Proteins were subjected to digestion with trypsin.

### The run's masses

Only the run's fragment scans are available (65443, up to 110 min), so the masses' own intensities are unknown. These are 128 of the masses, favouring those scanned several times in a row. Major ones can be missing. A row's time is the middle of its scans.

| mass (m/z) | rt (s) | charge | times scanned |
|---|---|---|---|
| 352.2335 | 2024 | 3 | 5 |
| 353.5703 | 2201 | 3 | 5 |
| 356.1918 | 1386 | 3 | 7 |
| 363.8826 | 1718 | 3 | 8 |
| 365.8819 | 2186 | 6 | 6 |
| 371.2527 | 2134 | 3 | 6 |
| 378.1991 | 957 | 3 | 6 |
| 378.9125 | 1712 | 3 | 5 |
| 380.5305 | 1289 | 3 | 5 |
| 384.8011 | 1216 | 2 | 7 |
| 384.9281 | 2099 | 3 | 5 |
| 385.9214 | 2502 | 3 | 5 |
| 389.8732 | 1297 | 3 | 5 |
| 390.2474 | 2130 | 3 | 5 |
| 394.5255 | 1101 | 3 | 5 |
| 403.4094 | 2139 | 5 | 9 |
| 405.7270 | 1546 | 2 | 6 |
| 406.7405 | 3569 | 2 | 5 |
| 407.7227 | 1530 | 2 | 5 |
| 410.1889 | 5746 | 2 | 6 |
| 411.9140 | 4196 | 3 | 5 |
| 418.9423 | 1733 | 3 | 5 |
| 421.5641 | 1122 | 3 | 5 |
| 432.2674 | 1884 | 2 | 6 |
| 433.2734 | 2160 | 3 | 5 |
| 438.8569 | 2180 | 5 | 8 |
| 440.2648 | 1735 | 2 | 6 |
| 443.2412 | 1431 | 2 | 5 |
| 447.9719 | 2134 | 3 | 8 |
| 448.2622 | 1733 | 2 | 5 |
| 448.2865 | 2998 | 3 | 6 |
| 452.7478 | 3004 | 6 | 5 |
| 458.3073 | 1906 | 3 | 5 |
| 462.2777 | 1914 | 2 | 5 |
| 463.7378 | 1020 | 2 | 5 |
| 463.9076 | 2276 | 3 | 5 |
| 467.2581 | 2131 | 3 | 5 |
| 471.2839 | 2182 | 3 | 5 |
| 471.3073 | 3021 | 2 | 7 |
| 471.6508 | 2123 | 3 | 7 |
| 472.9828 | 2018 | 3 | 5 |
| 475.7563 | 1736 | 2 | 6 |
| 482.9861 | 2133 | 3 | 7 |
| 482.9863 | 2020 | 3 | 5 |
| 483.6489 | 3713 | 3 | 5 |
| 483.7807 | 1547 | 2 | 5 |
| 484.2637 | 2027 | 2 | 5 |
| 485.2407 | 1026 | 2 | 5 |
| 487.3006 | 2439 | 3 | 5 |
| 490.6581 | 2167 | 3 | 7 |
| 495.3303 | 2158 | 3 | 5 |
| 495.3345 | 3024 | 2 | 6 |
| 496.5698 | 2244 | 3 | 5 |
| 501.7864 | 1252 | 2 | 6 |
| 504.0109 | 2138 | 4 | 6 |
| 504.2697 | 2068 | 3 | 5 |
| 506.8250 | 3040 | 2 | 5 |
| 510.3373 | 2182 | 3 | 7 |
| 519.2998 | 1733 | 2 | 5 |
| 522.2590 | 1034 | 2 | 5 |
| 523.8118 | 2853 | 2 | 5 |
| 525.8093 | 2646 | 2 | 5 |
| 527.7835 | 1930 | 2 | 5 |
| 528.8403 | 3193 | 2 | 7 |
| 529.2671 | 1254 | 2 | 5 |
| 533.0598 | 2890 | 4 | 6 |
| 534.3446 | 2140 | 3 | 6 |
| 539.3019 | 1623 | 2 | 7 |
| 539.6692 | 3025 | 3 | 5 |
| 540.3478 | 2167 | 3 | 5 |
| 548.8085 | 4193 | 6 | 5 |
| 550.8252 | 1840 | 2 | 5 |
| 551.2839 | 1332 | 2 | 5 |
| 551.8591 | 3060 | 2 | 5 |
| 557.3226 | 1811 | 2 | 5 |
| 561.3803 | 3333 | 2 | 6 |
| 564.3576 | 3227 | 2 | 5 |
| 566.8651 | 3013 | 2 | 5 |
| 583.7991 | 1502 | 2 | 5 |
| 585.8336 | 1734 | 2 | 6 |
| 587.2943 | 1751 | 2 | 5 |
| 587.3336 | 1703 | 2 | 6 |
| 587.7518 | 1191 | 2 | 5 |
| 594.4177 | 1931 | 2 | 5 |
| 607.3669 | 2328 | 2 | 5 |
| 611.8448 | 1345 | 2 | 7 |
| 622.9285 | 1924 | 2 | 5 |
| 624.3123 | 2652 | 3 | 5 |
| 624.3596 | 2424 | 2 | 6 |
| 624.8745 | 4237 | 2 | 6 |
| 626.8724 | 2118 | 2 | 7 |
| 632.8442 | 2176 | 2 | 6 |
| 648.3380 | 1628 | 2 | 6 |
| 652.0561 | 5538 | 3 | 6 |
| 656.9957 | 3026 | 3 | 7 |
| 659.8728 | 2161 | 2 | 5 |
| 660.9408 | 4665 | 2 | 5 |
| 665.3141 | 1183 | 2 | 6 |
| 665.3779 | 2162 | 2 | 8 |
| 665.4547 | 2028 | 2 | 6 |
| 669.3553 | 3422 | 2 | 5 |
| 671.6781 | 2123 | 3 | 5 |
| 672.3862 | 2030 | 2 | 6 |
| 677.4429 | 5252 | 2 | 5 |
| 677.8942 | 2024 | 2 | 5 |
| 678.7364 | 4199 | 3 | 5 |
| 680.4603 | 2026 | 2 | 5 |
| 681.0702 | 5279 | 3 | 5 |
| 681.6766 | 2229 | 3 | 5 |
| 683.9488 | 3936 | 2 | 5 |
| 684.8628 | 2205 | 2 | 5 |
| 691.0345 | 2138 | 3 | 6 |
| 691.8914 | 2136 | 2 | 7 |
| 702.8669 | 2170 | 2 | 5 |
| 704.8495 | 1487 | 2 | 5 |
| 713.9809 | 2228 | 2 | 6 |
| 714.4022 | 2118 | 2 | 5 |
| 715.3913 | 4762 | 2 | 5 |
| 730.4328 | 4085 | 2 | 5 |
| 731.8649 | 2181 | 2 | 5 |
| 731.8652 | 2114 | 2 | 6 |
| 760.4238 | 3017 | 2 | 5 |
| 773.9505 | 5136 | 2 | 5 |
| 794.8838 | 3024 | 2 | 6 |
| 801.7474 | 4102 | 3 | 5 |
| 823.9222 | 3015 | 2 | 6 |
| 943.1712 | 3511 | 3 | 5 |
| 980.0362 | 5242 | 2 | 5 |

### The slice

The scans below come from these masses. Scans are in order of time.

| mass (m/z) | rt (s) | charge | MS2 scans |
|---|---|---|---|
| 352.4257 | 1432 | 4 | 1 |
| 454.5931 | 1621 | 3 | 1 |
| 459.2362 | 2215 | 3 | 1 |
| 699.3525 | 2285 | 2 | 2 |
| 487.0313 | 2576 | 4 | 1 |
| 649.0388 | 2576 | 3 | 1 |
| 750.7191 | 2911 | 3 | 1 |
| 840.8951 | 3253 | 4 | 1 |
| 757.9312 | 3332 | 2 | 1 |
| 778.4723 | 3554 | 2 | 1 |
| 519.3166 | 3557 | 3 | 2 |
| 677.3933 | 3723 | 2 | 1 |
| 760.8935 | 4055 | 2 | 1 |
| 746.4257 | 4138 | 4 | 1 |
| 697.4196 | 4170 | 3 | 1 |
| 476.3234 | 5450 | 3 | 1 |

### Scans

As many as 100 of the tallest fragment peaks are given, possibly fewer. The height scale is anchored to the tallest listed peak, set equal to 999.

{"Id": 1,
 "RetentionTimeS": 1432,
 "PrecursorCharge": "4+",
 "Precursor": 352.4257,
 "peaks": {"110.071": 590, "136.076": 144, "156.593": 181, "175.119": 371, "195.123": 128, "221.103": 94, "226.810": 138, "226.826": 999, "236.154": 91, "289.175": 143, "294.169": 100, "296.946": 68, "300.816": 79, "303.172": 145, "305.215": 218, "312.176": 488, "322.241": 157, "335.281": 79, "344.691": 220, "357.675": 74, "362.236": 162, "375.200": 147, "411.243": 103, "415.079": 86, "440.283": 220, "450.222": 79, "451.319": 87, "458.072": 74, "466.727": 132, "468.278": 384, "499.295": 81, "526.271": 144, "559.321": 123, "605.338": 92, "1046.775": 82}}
Peak identities: y_1 +R at 175.119; y_2 +H at 312.176; y_2²⁺ at 156.593; y_3 +V at 411.243; y_4 +D at 526.271; b_1 +[TMTpro]-Y at 468.278; b_2 +H at 605.338; b_2²⁺ at 303.172; b_2-H2O²⁺ at 294.169; a_1 at 440.283; Imm-H at 110.071; Imm-Y at 136.076; whole tag at 305.215
First choice: [TMTpro]-YHM[Oxidation]EDVHR - secure

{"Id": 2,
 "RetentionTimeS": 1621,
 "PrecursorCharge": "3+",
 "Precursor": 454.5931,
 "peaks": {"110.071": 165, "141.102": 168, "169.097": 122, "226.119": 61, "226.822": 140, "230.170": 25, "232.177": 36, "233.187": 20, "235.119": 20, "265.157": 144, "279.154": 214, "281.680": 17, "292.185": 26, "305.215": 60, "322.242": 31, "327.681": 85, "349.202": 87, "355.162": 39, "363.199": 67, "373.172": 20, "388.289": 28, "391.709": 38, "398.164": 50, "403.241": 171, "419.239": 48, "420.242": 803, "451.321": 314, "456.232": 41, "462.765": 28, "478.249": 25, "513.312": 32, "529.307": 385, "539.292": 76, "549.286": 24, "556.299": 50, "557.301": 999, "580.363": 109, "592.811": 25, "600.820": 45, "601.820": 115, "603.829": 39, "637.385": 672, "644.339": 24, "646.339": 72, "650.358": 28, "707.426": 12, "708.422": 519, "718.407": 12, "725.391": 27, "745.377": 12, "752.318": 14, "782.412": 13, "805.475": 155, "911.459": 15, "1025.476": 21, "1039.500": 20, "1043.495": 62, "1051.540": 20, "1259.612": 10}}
Peak identities: y_1 +K[TMTpro] at 451.321; y_2 +E at 580.363; y_3 +G at 637.385; y_4 +A at 708.422; y_5 +P at 805.475; y_5²⁺ at 403.241; b_1 +[TMTpro]-D at 420.242; b_2 +H at 557.301; b_2²⁺ at 279.154; b_3²⁺ +P at 327.681; b_4 +A at 725.391; b_4²⁺ at 363.199; b_5 +G at 782.412; b_5²⁺ at 391.709; b_6 +E at 911.459; b_6²⁺ at 456.232; y_2-H2O²⁺ at 281.680; y_6-H2O²⁺ at 462.765; b_2-H2O at 539.292; a_2 at 529.307; int. PA-CO at 141.102; int. PA at 169.097; int. PAG at 226.119; int. HP at 235.119; int. PAGE at 355.162; Imm-H at 110.071; whole tag at 305.215
First choice: [TMTpro]-DHPAGEK[TMTpro] - secure

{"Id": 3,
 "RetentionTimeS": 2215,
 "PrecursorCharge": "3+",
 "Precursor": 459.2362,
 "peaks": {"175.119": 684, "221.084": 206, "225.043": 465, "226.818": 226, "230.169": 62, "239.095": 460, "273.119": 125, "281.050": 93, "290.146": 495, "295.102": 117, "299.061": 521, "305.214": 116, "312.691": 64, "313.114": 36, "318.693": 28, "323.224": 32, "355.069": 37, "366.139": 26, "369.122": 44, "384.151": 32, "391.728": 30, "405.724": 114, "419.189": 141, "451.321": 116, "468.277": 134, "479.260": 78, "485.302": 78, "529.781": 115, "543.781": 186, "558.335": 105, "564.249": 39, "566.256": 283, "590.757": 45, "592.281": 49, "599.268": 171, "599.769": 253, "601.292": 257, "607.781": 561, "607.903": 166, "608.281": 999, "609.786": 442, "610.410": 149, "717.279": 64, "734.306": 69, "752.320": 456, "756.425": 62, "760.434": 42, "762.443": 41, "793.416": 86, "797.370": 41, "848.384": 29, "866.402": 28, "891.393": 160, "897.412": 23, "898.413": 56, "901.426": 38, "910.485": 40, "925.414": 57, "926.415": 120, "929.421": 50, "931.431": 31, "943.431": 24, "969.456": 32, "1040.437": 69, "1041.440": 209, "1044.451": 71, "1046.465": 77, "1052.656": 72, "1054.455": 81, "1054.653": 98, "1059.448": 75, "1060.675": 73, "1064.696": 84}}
Peak identities: y_1 +R at 175.119; y_2 +D at 290.146; y_3 +E at 419.189; y_4 +F at 566.256; y_6 +GE at 752.320; b_1 +[TMTpro]-Y at 468.277; b_2²⁺ +R at 312.691; b_4²⁺ +GE at 405.724; b_5²⁺ +F at 479.260; b_6²⁺ +E at 543.781; b_7²⁺ +D at 601.292; y_2-NH3 at 273.119; y_6-H2O at 734.306; y_7-NH3 at 891.393; b_4-NH3 at 793.416; b_7-H2O²⁺ at 592.281; whole tag at 305.214
First choice: [TMTpro]-YRGEFEDR - secure

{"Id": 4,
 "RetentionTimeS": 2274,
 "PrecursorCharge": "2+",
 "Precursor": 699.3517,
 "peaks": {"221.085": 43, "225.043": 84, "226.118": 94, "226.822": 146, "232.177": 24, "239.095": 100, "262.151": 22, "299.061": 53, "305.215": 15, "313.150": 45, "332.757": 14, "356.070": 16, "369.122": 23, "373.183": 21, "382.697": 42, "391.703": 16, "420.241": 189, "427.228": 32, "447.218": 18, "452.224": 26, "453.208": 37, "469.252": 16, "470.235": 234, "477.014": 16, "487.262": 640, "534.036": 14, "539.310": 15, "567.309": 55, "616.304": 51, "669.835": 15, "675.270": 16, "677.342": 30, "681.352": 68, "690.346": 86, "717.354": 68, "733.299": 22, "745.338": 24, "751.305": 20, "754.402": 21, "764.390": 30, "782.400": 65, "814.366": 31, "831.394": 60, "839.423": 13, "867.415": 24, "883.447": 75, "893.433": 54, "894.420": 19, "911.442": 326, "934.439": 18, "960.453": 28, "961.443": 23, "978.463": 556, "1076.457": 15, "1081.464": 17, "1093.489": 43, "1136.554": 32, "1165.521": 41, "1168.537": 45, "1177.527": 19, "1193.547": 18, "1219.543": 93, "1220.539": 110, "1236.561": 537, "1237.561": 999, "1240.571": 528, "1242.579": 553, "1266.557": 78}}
Peak identities: y_2 +SR at 262.151; y_4 +PQ at 487.262; y_5 +E at 616.304; y_6 +T at 717.354; y_7 +N at 831.394; y_8 +F at 978.463; b_1 +[TMTpro]-D at 420.241; b_2 +F at 567.309; b_3 +N at 681.352; b_4 +T at 782.400; b_5 +E at 911.442; b_7 +PQ at 1136.554; y_3-NH3 at 373.183; y_4-H2O at 469.252; y_4-NH3 at 470.235; y_7-NH3 at 814.366; y_8-H2O at 960.453; y_8-NH3 at 961.443; b_4-H2O at 764.390; b_5-H2O at 893.433; b_5-NH3 at 894.420; a_2 at 539.310; a_4 at 754.402; a_5 at 883.447; precursor-H2O²⁺ at 690.346; int. PQS at 313.150; whole tag at 305.215
First choice: [TMTpro]-DFNTEPQSR - secure

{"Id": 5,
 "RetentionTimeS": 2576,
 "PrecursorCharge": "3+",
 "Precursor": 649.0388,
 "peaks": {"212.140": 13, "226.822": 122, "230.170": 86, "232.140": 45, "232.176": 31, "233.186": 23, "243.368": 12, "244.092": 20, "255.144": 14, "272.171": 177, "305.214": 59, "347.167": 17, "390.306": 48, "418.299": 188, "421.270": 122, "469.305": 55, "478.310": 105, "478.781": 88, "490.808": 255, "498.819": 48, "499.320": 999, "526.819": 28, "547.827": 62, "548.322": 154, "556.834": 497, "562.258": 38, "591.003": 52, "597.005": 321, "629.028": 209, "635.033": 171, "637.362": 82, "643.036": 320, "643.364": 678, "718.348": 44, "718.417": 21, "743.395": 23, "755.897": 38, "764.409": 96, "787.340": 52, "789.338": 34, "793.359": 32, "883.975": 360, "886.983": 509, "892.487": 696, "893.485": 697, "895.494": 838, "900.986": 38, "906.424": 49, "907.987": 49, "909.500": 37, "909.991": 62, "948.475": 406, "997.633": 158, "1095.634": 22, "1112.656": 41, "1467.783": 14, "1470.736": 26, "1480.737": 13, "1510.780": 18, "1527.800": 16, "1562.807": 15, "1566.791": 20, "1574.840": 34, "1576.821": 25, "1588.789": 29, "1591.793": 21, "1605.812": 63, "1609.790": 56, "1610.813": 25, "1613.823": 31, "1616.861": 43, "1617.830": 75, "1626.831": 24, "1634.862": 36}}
Peak identities: y_2 +PR at 272.171; y_5 +HK[TMTpro]R at 997.633; y_5²⁺ at 499.320; y_6 +D at 1112.656; y_6²⁺ at 556.834; y_9 +WND at 1527.800; y_9²⁺ at 764.409; b_1 +[TMTpro]-L at 418.299; b_3 +WN at 718.417; b_5 +DD at 948.475; y_2-NH3 at 255.144; y_5-NH3²⁺ at 490.808; y_6-NH3 at 1095.634; y_6-H2O²⁺ at 547.827; y_6-NH3²⁺ at 548.322; y_9-NH3 at 1510.780; y_9-NH3²⁺ at 755.897; a_1 at 390.306; precursor-H2O³⁺ at 643.036; precursor-NH3³⁺ at 643.364; whole tag at 305.214
First choice: [TMTpro]-LWNDDHK[TMTpro]RPR - probable

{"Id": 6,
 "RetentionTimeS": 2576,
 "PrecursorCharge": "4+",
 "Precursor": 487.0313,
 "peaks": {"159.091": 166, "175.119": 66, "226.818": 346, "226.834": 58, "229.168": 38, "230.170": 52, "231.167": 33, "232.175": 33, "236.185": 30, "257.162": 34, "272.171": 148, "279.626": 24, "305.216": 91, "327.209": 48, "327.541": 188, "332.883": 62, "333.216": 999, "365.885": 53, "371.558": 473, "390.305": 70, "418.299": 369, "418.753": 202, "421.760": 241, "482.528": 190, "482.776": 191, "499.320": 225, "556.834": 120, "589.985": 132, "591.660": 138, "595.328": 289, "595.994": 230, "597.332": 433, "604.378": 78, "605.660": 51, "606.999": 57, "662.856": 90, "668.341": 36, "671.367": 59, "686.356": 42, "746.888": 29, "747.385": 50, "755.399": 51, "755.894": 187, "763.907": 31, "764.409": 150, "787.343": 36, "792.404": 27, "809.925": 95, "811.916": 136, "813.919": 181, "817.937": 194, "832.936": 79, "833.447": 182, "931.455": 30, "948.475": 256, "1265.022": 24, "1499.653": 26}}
Same neutral mass as scan 5, in a different charge state and at about the same time. The peaks in common include scan 5's b_1, b_5, y_2, y_5²⁺, y_6²⁺ and y_9²⁺.
Peak identities: y_1 +R at 175.119; y_2 +P at 272.171; y_5²⁺ +HK[TMTpro]R at 499.320; y_5³⁺ at 333.216; y_6²⁺ +D at 556.834; y_6³⁺ at 371.558; y_8²⁺ +ND at 671.367; y_9²⁺ +W at 764.409; b_1 +[TMTpro]-L at 418.299; b_2 +W at 604.378; b_4 +ND at 833.447; b_5 +D at 948.475; y_8-NH3²⁺ at 662.856; y_9-H2O²⁺ at 755.399; y_9-NH3²⁺ at 755.894; b_5-NH3 at 931.455; a_1 at 390.305; precursor-H2O⁴⁺ at 482.528; precursor-NH3⁴⁺ at 482.776; Imm-W at 159.091; whole tag at 305.216
First choice: [TMTpro]-LWNDDHK[TMTpro]RPR - probable

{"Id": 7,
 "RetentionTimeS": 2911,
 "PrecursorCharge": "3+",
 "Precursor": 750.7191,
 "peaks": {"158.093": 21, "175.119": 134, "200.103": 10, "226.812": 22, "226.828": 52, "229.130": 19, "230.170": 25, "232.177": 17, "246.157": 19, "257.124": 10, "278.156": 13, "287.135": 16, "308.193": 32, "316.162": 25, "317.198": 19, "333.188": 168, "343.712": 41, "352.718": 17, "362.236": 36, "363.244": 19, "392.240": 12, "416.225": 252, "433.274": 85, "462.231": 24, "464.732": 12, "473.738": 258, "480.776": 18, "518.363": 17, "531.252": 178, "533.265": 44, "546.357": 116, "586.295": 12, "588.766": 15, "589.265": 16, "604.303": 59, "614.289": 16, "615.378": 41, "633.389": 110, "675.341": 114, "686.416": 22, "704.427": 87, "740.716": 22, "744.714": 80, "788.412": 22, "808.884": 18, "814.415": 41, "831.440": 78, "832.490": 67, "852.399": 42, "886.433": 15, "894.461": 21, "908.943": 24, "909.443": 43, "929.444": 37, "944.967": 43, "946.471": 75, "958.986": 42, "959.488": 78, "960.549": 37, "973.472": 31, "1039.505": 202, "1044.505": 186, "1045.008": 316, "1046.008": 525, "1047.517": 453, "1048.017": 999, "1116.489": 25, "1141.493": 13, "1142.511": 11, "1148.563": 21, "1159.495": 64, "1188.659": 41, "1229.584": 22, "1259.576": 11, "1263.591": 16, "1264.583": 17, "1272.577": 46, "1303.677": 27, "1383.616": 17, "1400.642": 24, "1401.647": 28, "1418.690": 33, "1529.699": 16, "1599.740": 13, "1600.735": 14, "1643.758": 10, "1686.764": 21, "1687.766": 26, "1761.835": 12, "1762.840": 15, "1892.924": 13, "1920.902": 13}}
Peak identities: y_1 +R at 175.119; y_2 +A at 246.157; y_3 +S at 333.188; y_4 +E at 462.231; y_5 +A at 533.265; y_6 +A at 604.303; y_7 +A at 675.341; y_8 +R at 831.440; y_8²⁺ at 416.225; y_9 +D at 946.471; y_9²⁺ at 473.738; y_10²⁺ +D at 531.252; y_11²⁺ +D at 588.766; y_15²⁺ at 808.884; y_16²⁺ +S at 852.399; y_17²⁺ +I at 908.943; b_1 +[TMTpro]-G at 362.236; b_2 +A at 433.274; b_3 +I at 546.357; b_4 +S at 633.389; b_5 +A at 704.427; b_6 +Q at 832.490; b_7 +Q at 960.549; b_9 +LD at 1188.659; b_10 +D at 1303.677; b_15²⁺ at 894.461; b_16²⁺ +E at 958.986; y_1-NH3 at 158.093; y_2-NH3 at 229.130; y_3-NH3 at 316.162; y_6-H2O at 586.295; y_8-NH3 at 814.415; y_9-NH3 at 929.444; y_9-H2O²⁺ at 464.732; y_11-NH3 at 1159.495; y_12-NH3 at 1272.577; y_13-NH3 at 1400.642; y_15-NH3 at 1599.740; y_16-NH3 at 1686.764; b_4-H2O at 615.378; b_5-H2O at 686.416; a_3 at 518.363; precursor-NH3³⁺ at 744.714; int. AQ at 200.103; int. QQ at 257.124; int. SAQ at 287.135; y_11²⁺+i at 589.265; y_17²⁺+i at 909.443; b_16²⁺+i at 959.488; y_13-NH3+i at 1401.647; y_15-NH3+i at 1600.735; y_16-NH3+i at 1687.766
First choice: [TMTpro]-GAISAQQLDDDRAAAESAR with an M+1 precursor - secure

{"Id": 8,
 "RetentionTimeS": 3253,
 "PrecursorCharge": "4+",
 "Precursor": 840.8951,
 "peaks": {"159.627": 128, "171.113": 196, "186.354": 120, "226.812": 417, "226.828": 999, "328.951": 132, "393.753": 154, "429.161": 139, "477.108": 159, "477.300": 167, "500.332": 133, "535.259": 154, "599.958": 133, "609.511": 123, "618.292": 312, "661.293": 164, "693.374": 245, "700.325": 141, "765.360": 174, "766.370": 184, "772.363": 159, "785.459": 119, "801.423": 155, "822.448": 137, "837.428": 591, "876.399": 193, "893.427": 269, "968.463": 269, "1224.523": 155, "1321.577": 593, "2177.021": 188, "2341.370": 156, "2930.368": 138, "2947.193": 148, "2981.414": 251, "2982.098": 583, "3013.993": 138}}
Peak identities: y_6 at 618.292; y_7 +F at 765.360; y_8 +Q at 893.427; y_11 +TDD at 1224.523; y_12 +P at 1321.577; y_12²⁺ at 661.293; b_2 +[TMTpro]-AT at 477.300; b_4 +TD at 693.374; b_6 +SG at 837.428; b_7 +M at 968.463; y_8-NH3 at 876.399; int. PTDD at 429.161
First choice: [TMTpro]-ATTDSGMTTNNPTLQTTPTDDQFTNNGGR - probable

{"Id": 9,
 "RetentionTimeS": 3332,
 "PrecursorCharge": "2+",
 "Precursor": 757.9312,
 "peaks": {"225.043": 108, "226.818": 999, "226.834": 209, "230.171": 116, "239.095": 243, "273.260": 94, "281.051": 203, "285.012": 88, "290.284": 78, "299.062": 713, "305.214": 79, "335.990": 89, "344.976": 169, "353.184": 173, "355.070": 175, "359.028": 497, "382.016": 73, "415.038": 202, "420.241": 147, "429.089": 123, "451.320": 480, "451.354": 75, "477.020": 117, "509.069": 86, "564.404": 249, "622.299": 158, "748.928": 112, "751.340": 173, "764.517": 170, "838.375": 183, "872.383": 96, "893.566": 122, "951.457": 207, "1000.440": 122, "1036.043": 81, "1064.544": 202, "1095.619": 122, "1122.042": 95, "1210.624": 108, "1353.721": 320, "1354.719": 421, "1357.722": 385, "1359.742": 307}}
Peak identities: y_1 +K[TMTpro] at 451.320; y_2 +L at 564.404; y_4 +SI at 764.517; y_5 +E at 893.566; y_7 +SD at 1095.619; b_1 +[TMTpro]-D at 420.241; b_3 +SD at 622.299; b_4 +E at 751.340; b_5 +S at 838.375; b_6 +I at 951.457; b_7 +L at 1064.544; precursor-H2O²⁺ at 748.928; whole tag at 305.214
First choice: [TMTpro]-DSDESILK[TMTpro] - secure

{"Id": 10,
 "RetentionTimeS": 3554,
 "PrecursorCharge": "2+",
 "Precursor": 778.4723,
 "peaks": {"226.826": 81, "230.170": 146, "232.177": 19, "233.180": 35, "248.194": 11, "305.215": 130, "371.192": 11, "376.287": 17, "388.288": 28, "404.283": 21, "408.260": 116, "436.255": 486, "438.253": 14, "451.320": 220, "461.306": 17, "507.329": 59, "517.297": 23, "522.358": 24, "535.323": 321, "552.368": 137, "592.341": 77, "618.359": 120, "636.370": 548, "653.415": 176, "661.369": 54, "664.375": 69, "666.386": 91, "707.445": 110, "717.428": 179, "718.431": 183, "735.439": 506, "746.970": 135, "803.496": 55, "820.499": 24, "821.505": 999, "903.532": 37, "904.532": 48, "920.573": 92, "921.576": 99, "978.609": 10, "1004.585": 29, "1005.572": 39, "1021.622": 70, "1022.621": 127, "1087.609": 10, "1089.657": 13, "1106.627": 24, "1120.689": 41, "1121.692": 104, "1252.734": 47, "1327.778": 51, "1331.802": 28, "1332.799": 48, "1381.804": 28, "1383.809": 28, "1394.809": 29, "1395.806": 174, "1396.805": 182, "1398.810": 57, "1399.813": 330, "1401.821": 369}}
Peak identities: y_1 +K[TMTpro] at 451.320; y_2 +T at 552.368; y_3 +T at 653.415; y_5 +PA at 821.505; y_6 +V at 920.573; y_7 +T at 1021.622; y_8 +V at 1120.689; b_1 +[TMTpro]-M at 436.255; b_2 +V at 535.323; b_3 +T at 636.370; b_4 +V at 735.439; b_6 +PA at 903.532; b_7 +T at 1004.585; y_5-H2O at 803.496; b_3-H2O at 618.359; b_4-H2O at 717.428; b_8-H2O at 1087.609; a_1 at 408.260; a_2 at 507.329; a_4 at 707.445; int. PATT at 371.192; whole tag at 305.215; y_6+i at 921.576
First choice: [TMTpro]-MVTVPATTK[TMTpro] - secure

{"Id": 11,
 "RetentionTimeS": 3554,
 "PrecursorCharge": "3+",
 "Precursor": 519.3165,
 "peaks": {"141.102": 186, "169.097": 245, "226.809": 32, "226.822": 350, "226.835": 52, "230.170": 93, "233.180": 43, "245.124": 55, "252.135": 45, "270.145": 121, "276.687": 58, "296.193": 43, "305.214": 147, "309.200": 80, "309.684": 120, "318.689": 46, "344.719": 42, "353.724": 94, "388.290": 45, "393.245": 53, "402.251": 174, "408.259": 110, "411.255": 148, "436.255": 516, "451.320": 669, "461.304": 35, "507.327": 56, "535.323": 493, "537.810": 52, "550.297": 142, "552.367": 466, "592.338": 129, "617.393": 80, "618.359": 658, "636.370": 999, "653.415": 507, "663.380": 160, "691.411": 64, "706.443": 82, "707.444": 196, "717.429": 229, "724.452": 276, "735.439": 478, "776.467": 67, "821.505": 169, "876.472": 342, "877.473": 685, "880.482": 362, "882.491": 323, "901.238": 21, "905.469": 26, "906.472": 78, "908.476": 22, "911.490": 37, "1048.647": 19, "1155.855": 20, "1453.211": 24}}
Same neutral mass as scan 10, in a different charge state and at about the same time. Shared peaks include scan 10's b_1, b_2, b_3, b_4, y_1, y_2, y_3 and y_5.
Peak identities: y_1 +K[TMTpro] at 451.320; y_2 +T at 552.367; y_2²⁺ at 276.687; y_3 +T at 653.415; y_4 +A at 724.452; y_5 +P at 821.505; y_5²⁺ at 411.255; b_1 +[TMTpro]-M at 436.255; b_2 +V at 535.323; b_3 +T at 636.370; b_4 +V at 735.439; y_4-H2O at 706.443; y_4-H2O²⁺ at 353.724; y_5-H2O²⁺ at 402.251; b_3-H2O at 618.359; b_4-H2O at 717.429; a_1 at 408.259; a_2 at 507.327; a_4 at 707.444; int. PA-CO at 141.102; int. PA at 169.097; int. PAT-H2O at 252.135; int. PAT at 270.145; whole tag at 305.214
First choice: [TMTpro]-MVTVPATTK[TMTpro] - secure

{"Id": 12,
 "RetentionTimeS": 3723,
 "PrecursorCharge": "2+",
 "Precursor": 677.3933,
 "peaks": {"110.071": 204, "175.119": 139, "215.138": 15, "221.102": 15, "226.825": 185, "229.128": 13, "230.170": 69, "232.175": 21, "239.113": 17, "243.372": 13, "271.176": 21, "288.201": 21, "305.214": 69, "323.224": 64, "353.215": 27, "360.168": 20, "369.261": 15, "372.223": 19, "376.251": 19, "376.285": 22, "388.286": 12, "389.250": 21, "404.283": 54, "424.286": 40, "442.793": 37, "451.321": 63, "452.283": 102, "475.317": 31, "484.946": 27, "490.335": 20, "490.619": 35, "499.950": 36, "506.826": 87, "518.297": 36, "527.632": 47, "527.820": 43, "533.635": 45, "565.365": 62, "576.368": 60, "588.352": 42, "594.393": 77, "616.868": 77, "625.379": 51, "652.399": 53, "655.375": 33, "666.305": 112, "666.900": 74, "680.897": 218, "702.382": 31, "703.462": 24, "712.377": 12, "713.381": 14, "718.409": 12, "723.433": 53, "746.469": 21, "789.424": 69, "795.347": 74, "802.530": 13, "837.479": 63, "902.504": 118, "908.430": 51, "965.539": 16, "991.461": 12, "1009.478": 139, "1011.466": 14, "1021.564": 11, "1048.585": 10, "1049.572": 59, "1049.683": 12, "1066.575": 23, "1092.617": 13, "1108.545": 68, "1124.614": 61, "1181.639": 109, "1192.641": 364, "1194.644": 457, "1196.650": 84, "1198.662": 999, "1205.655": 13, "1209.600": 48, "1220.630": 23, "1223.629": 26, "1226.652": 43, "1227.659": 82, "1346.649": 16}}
Peak identities: y_1 +R at 175.119; y_2 +L at 288.201; y_3 +T at 389.250; y_6 +ANQ at 702.382; y_7 +S at 789.424; y_8 +L at 902.504; b_1 +[TMTpro]-F at 452.283; b_2 +L at 565.365; b_3 +S at 652.399; b_4 +A at 723.433; b_5 +N at 837.479; b_6 +Q at 965.539; b_7 +T at 1066.575; y_2-NH3 at 271.176; y_3-NH3 at 372.223; b_7-H2O at 1048.585; b_7-NH3 at 1049.572; a_1 at 424.286; whole tag at 305.214
First choice: [TMTpro]-FLSANQTLR - secure
Apparently also in the isolation window: [TMTpro]-K[TMTpro]FQYGQHTVTLETGMMAR, 4+, precursor 677.36. Ions: y_6 at 666.305; y_7 at 795.347; y_8 at 908.430; y_9 at 1009.478; y_10 at 1108.545; y_11 at 1209.600; y_12 at 1346.649

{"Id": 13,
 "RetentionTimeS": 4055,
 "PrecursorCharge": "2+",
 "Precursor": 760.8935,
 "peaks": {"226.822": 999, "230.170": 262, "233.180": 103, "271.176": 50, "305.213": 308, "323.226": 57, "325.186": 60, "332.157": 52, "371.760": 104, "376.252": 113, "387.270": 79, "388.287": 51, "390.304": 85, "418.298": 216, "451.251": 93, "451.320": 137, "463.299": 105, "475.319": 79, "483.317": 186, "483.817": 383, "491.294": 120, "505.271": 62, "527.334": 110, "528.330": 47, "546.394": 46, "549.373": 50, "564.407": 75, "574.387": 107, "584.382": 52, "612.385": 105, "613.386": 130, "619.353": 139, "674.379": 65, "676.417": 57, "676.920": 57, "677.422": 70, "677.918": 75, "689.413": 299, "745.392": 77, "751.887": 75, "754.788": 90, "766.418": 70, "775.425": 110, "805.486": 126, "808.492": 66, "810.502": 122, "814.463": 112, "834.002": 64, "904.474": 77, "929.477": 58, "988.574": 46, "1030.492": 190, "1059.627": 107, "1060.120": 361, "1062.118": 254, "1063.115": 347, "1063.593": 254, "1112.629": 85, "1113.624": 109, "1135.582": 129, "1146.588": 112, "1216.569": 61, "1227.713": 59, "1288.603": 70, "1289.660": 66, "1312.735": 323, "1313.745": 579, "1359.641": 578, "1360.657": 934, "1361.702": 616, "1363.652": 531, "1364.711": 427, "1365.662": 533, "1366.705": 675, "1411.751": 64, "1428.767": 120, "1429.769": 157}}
Peak identities: y_5 at 505.271; y_9 at 1030.492; b_1 +[TMTpro]-W at 491.294; b_2 +Q at 619.353; b_3 +F at 766.418; b_4 +Y at 929.477; y_3-NH3 at 332.157; a_1 at 463.299; precursor-H2O²⁺ at 751.887; whole tag at 305.213
First choice: [TMTpro]-WQFYSGVSSR - probable
Apparently also in the isolation window: [TMTpro]-ALEETASEIVR, 2+, precursor 761.43. Ions: y_3 at 387.270; y_6 at 674.379; y_7 at 775.425; y_8 at 904.474; b_8 at 1135.582

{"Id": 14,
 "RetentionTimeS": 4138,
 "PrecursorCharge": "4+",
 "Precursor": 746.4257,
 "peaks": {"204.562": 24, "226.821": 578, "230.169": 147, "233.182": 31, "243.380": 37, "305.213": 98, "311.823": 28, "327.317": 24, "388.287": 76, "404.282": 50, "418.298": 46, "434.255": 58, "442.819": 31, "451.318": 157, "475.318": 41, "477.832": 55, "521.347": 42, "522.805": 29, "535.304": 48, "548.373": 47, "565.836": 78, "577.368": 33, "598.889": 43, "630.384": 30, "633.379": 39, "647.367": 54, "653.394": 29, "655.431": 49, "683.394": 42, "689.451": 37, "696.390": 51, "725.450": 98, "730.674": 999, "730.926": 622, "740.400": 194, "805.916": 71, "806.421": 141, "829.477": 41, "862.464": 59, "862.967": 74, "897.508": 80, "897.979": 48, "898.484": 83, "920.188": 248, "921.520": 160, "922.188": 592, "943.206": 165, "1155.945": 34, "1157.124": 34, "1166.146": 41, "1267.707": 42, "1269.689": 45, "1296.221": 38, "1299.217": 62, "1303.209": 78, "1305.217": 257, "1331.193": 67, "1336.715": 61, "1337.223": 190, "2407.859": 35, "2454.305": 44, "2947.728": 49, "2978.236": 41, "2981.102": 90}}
Peak identities: y_1 +K[TMTpro] at 451.318; y_3²⁺ +AK[TMTpro] at 477.832; y_4²⁺ +S at 521.347; y_6²⁺ +AM[Oxidation] at 630.384; b_1 +[TMTpro]-E at 434.255; b_2 +T at 535.304; b_4²⁺ +YK[TMTpro] at 565.836; b_5²⁺ +Y at 647.367; b_7²⁺ +AD at 740.400; b_8²⁺ +M at 805.916; b_9²⁺ +L at 862.464; b_10²⁺ +A at 897.979; whole tag at 305.213; b_9²⁺+i at 862.967; b_10²⁺+i at 898.484
First choice: [TMTpro]-ETYK[TMTpro]YADMLAM[Oxidation]SAK[TMTpro]K[TMTpro] - probable

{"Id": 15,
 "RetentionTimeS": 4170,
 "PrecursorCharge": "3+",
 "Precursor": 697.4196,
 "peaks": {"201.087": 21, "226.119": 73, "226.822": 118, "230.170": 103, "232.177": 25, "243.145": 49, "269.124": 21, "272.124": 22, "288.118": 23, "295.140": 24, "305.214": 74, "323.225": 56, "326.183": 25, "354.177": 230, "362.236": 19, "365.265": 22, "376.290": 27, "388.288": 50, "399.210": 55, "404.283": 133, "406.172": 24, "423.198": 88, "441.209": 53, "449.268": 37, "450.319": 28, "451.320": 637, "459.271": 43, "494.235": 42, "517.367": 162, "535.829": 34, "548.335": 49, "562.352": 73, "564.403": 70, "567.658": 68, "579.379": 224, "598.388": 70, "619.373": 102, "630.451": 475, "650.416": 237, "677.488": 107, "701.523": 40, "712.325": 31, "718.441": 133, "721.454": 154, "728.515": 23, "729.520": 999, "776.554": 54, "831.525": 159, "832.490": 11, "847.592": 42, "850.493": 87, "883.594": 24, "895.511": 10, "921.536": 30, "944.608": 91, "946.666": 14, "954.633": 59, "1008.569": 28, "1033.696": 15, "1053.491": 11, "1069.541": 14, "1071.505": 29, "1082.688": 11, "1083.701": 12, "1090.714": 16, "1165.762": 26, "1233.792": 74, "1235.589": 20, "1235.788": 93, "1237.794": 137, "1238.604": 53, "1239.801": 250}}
Peak identities: y_1 +K[TMTpro] at 451.320; y_2 +Q at 579.379; y_3 +A at 650.416; y_4 +A at 721.454; y_5 +E at 850.493; y_6 +A at 921.536; y_7 +S at 1008.569; b_1 +[TMTpro]-V at 404.283; b_2 +I at 517.367; b_3 +L at 630.451; b_4 +V at 729.520; b_6 +PG at 883.594; b_7 +A at 954.633; b_8 +Q at 1082.688; y_2-NH3 at 562.352; y_5-H2O at 832.490; a_1 at 376.290; a_4 at 701.523; int. AE at 201.087; int. PGA at 226.119; int. AEA at 272.124; int. SAE at 288.118; int. PGAQ at 354.177; int. PGAQS at 441.209; whole tag at 305.214; b_8+i at 1083.701
First choice: [TMTpro]-VILVPGAQSAEAAQK[TMTpro] - secure
Apparently also in the isolation window: [TMTpro]-GSVAVLIK[TMTpro], 2+, precursor 697.96. Ions: b_2 at 449.268; b_3 at 548.335; y_2 at 564.403; b_4 at 619.373; y_3 at 677.488; b_5 at 718.441; y_4 at 776.554; b_6 at 831.525; y_5 at 847.592; b_7 at 944.608; y_6 at 946.666; y_7 at 1033.696

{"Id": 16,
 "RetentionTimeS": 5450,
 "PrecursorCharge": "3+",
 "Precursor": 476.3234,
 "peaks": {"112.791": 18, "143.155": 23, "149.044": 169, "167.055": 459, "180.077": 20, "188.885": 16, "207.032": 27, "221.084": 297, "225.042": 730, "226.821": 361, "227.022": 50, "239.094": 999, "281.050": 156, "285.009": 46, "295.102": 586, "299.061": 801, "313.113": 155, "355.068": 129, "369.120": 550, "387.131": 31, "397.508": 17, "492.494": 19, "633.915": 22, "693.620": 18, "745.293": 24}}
Peak identities: nothing assigned
First choice: unidentified

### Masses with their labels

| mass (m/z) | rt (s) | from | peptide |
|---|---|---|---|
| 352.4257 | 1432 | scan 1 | [TMTpro]-YHM[Oxidation]EDVHR |
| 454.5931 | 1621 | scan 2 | [TMTpro]-DHPAGEK[TMTpro] |
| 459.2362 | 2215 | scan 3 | [TMTpro]-YRGEFEDR |
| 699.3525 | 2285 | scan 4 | [TMTpro]-DFNTEPQSR |
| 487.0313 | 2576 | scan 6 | [TMTpro]-LWNDDHK[TMTpro]RPR |
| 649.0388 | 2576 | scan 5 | [TMTpro]-LWNDDHK[TMTpro]RPR |
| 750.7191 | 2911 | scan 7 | [TMTpro]-GAISAQQLDDDRAAAESAR with an M+1 precursor |
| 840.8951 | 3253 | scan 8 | [TMTpro]-ATTDSGMTTNNPTLQTTPTDDQFTNNGGR |
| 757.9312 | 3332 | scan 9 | [TMTpro]-DSDESILK[TMTpro] |
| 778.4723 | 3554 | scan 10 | [TMTpro]-MVTVPATTK[TMTpro] |
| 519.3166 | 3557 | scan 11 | [TMTpro]-MVTVPATTK[TMTpro] |
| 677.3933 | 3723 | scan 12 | [TMTpro]-FLSANQTLR |
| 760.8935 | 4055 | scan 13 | [TMTpro]-WQFYSGVSSR |
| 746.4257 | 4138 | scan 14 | [TMTpro]-ETYK[TMTpro]YADMLAM[Oxidation]SAK[TMTpro]K[TMTpro] |
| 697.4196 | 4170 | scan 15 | [TMTpro]-VILVPGAQSAEAAQK[TMTpro] |
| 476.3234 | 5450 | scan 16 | unassigned |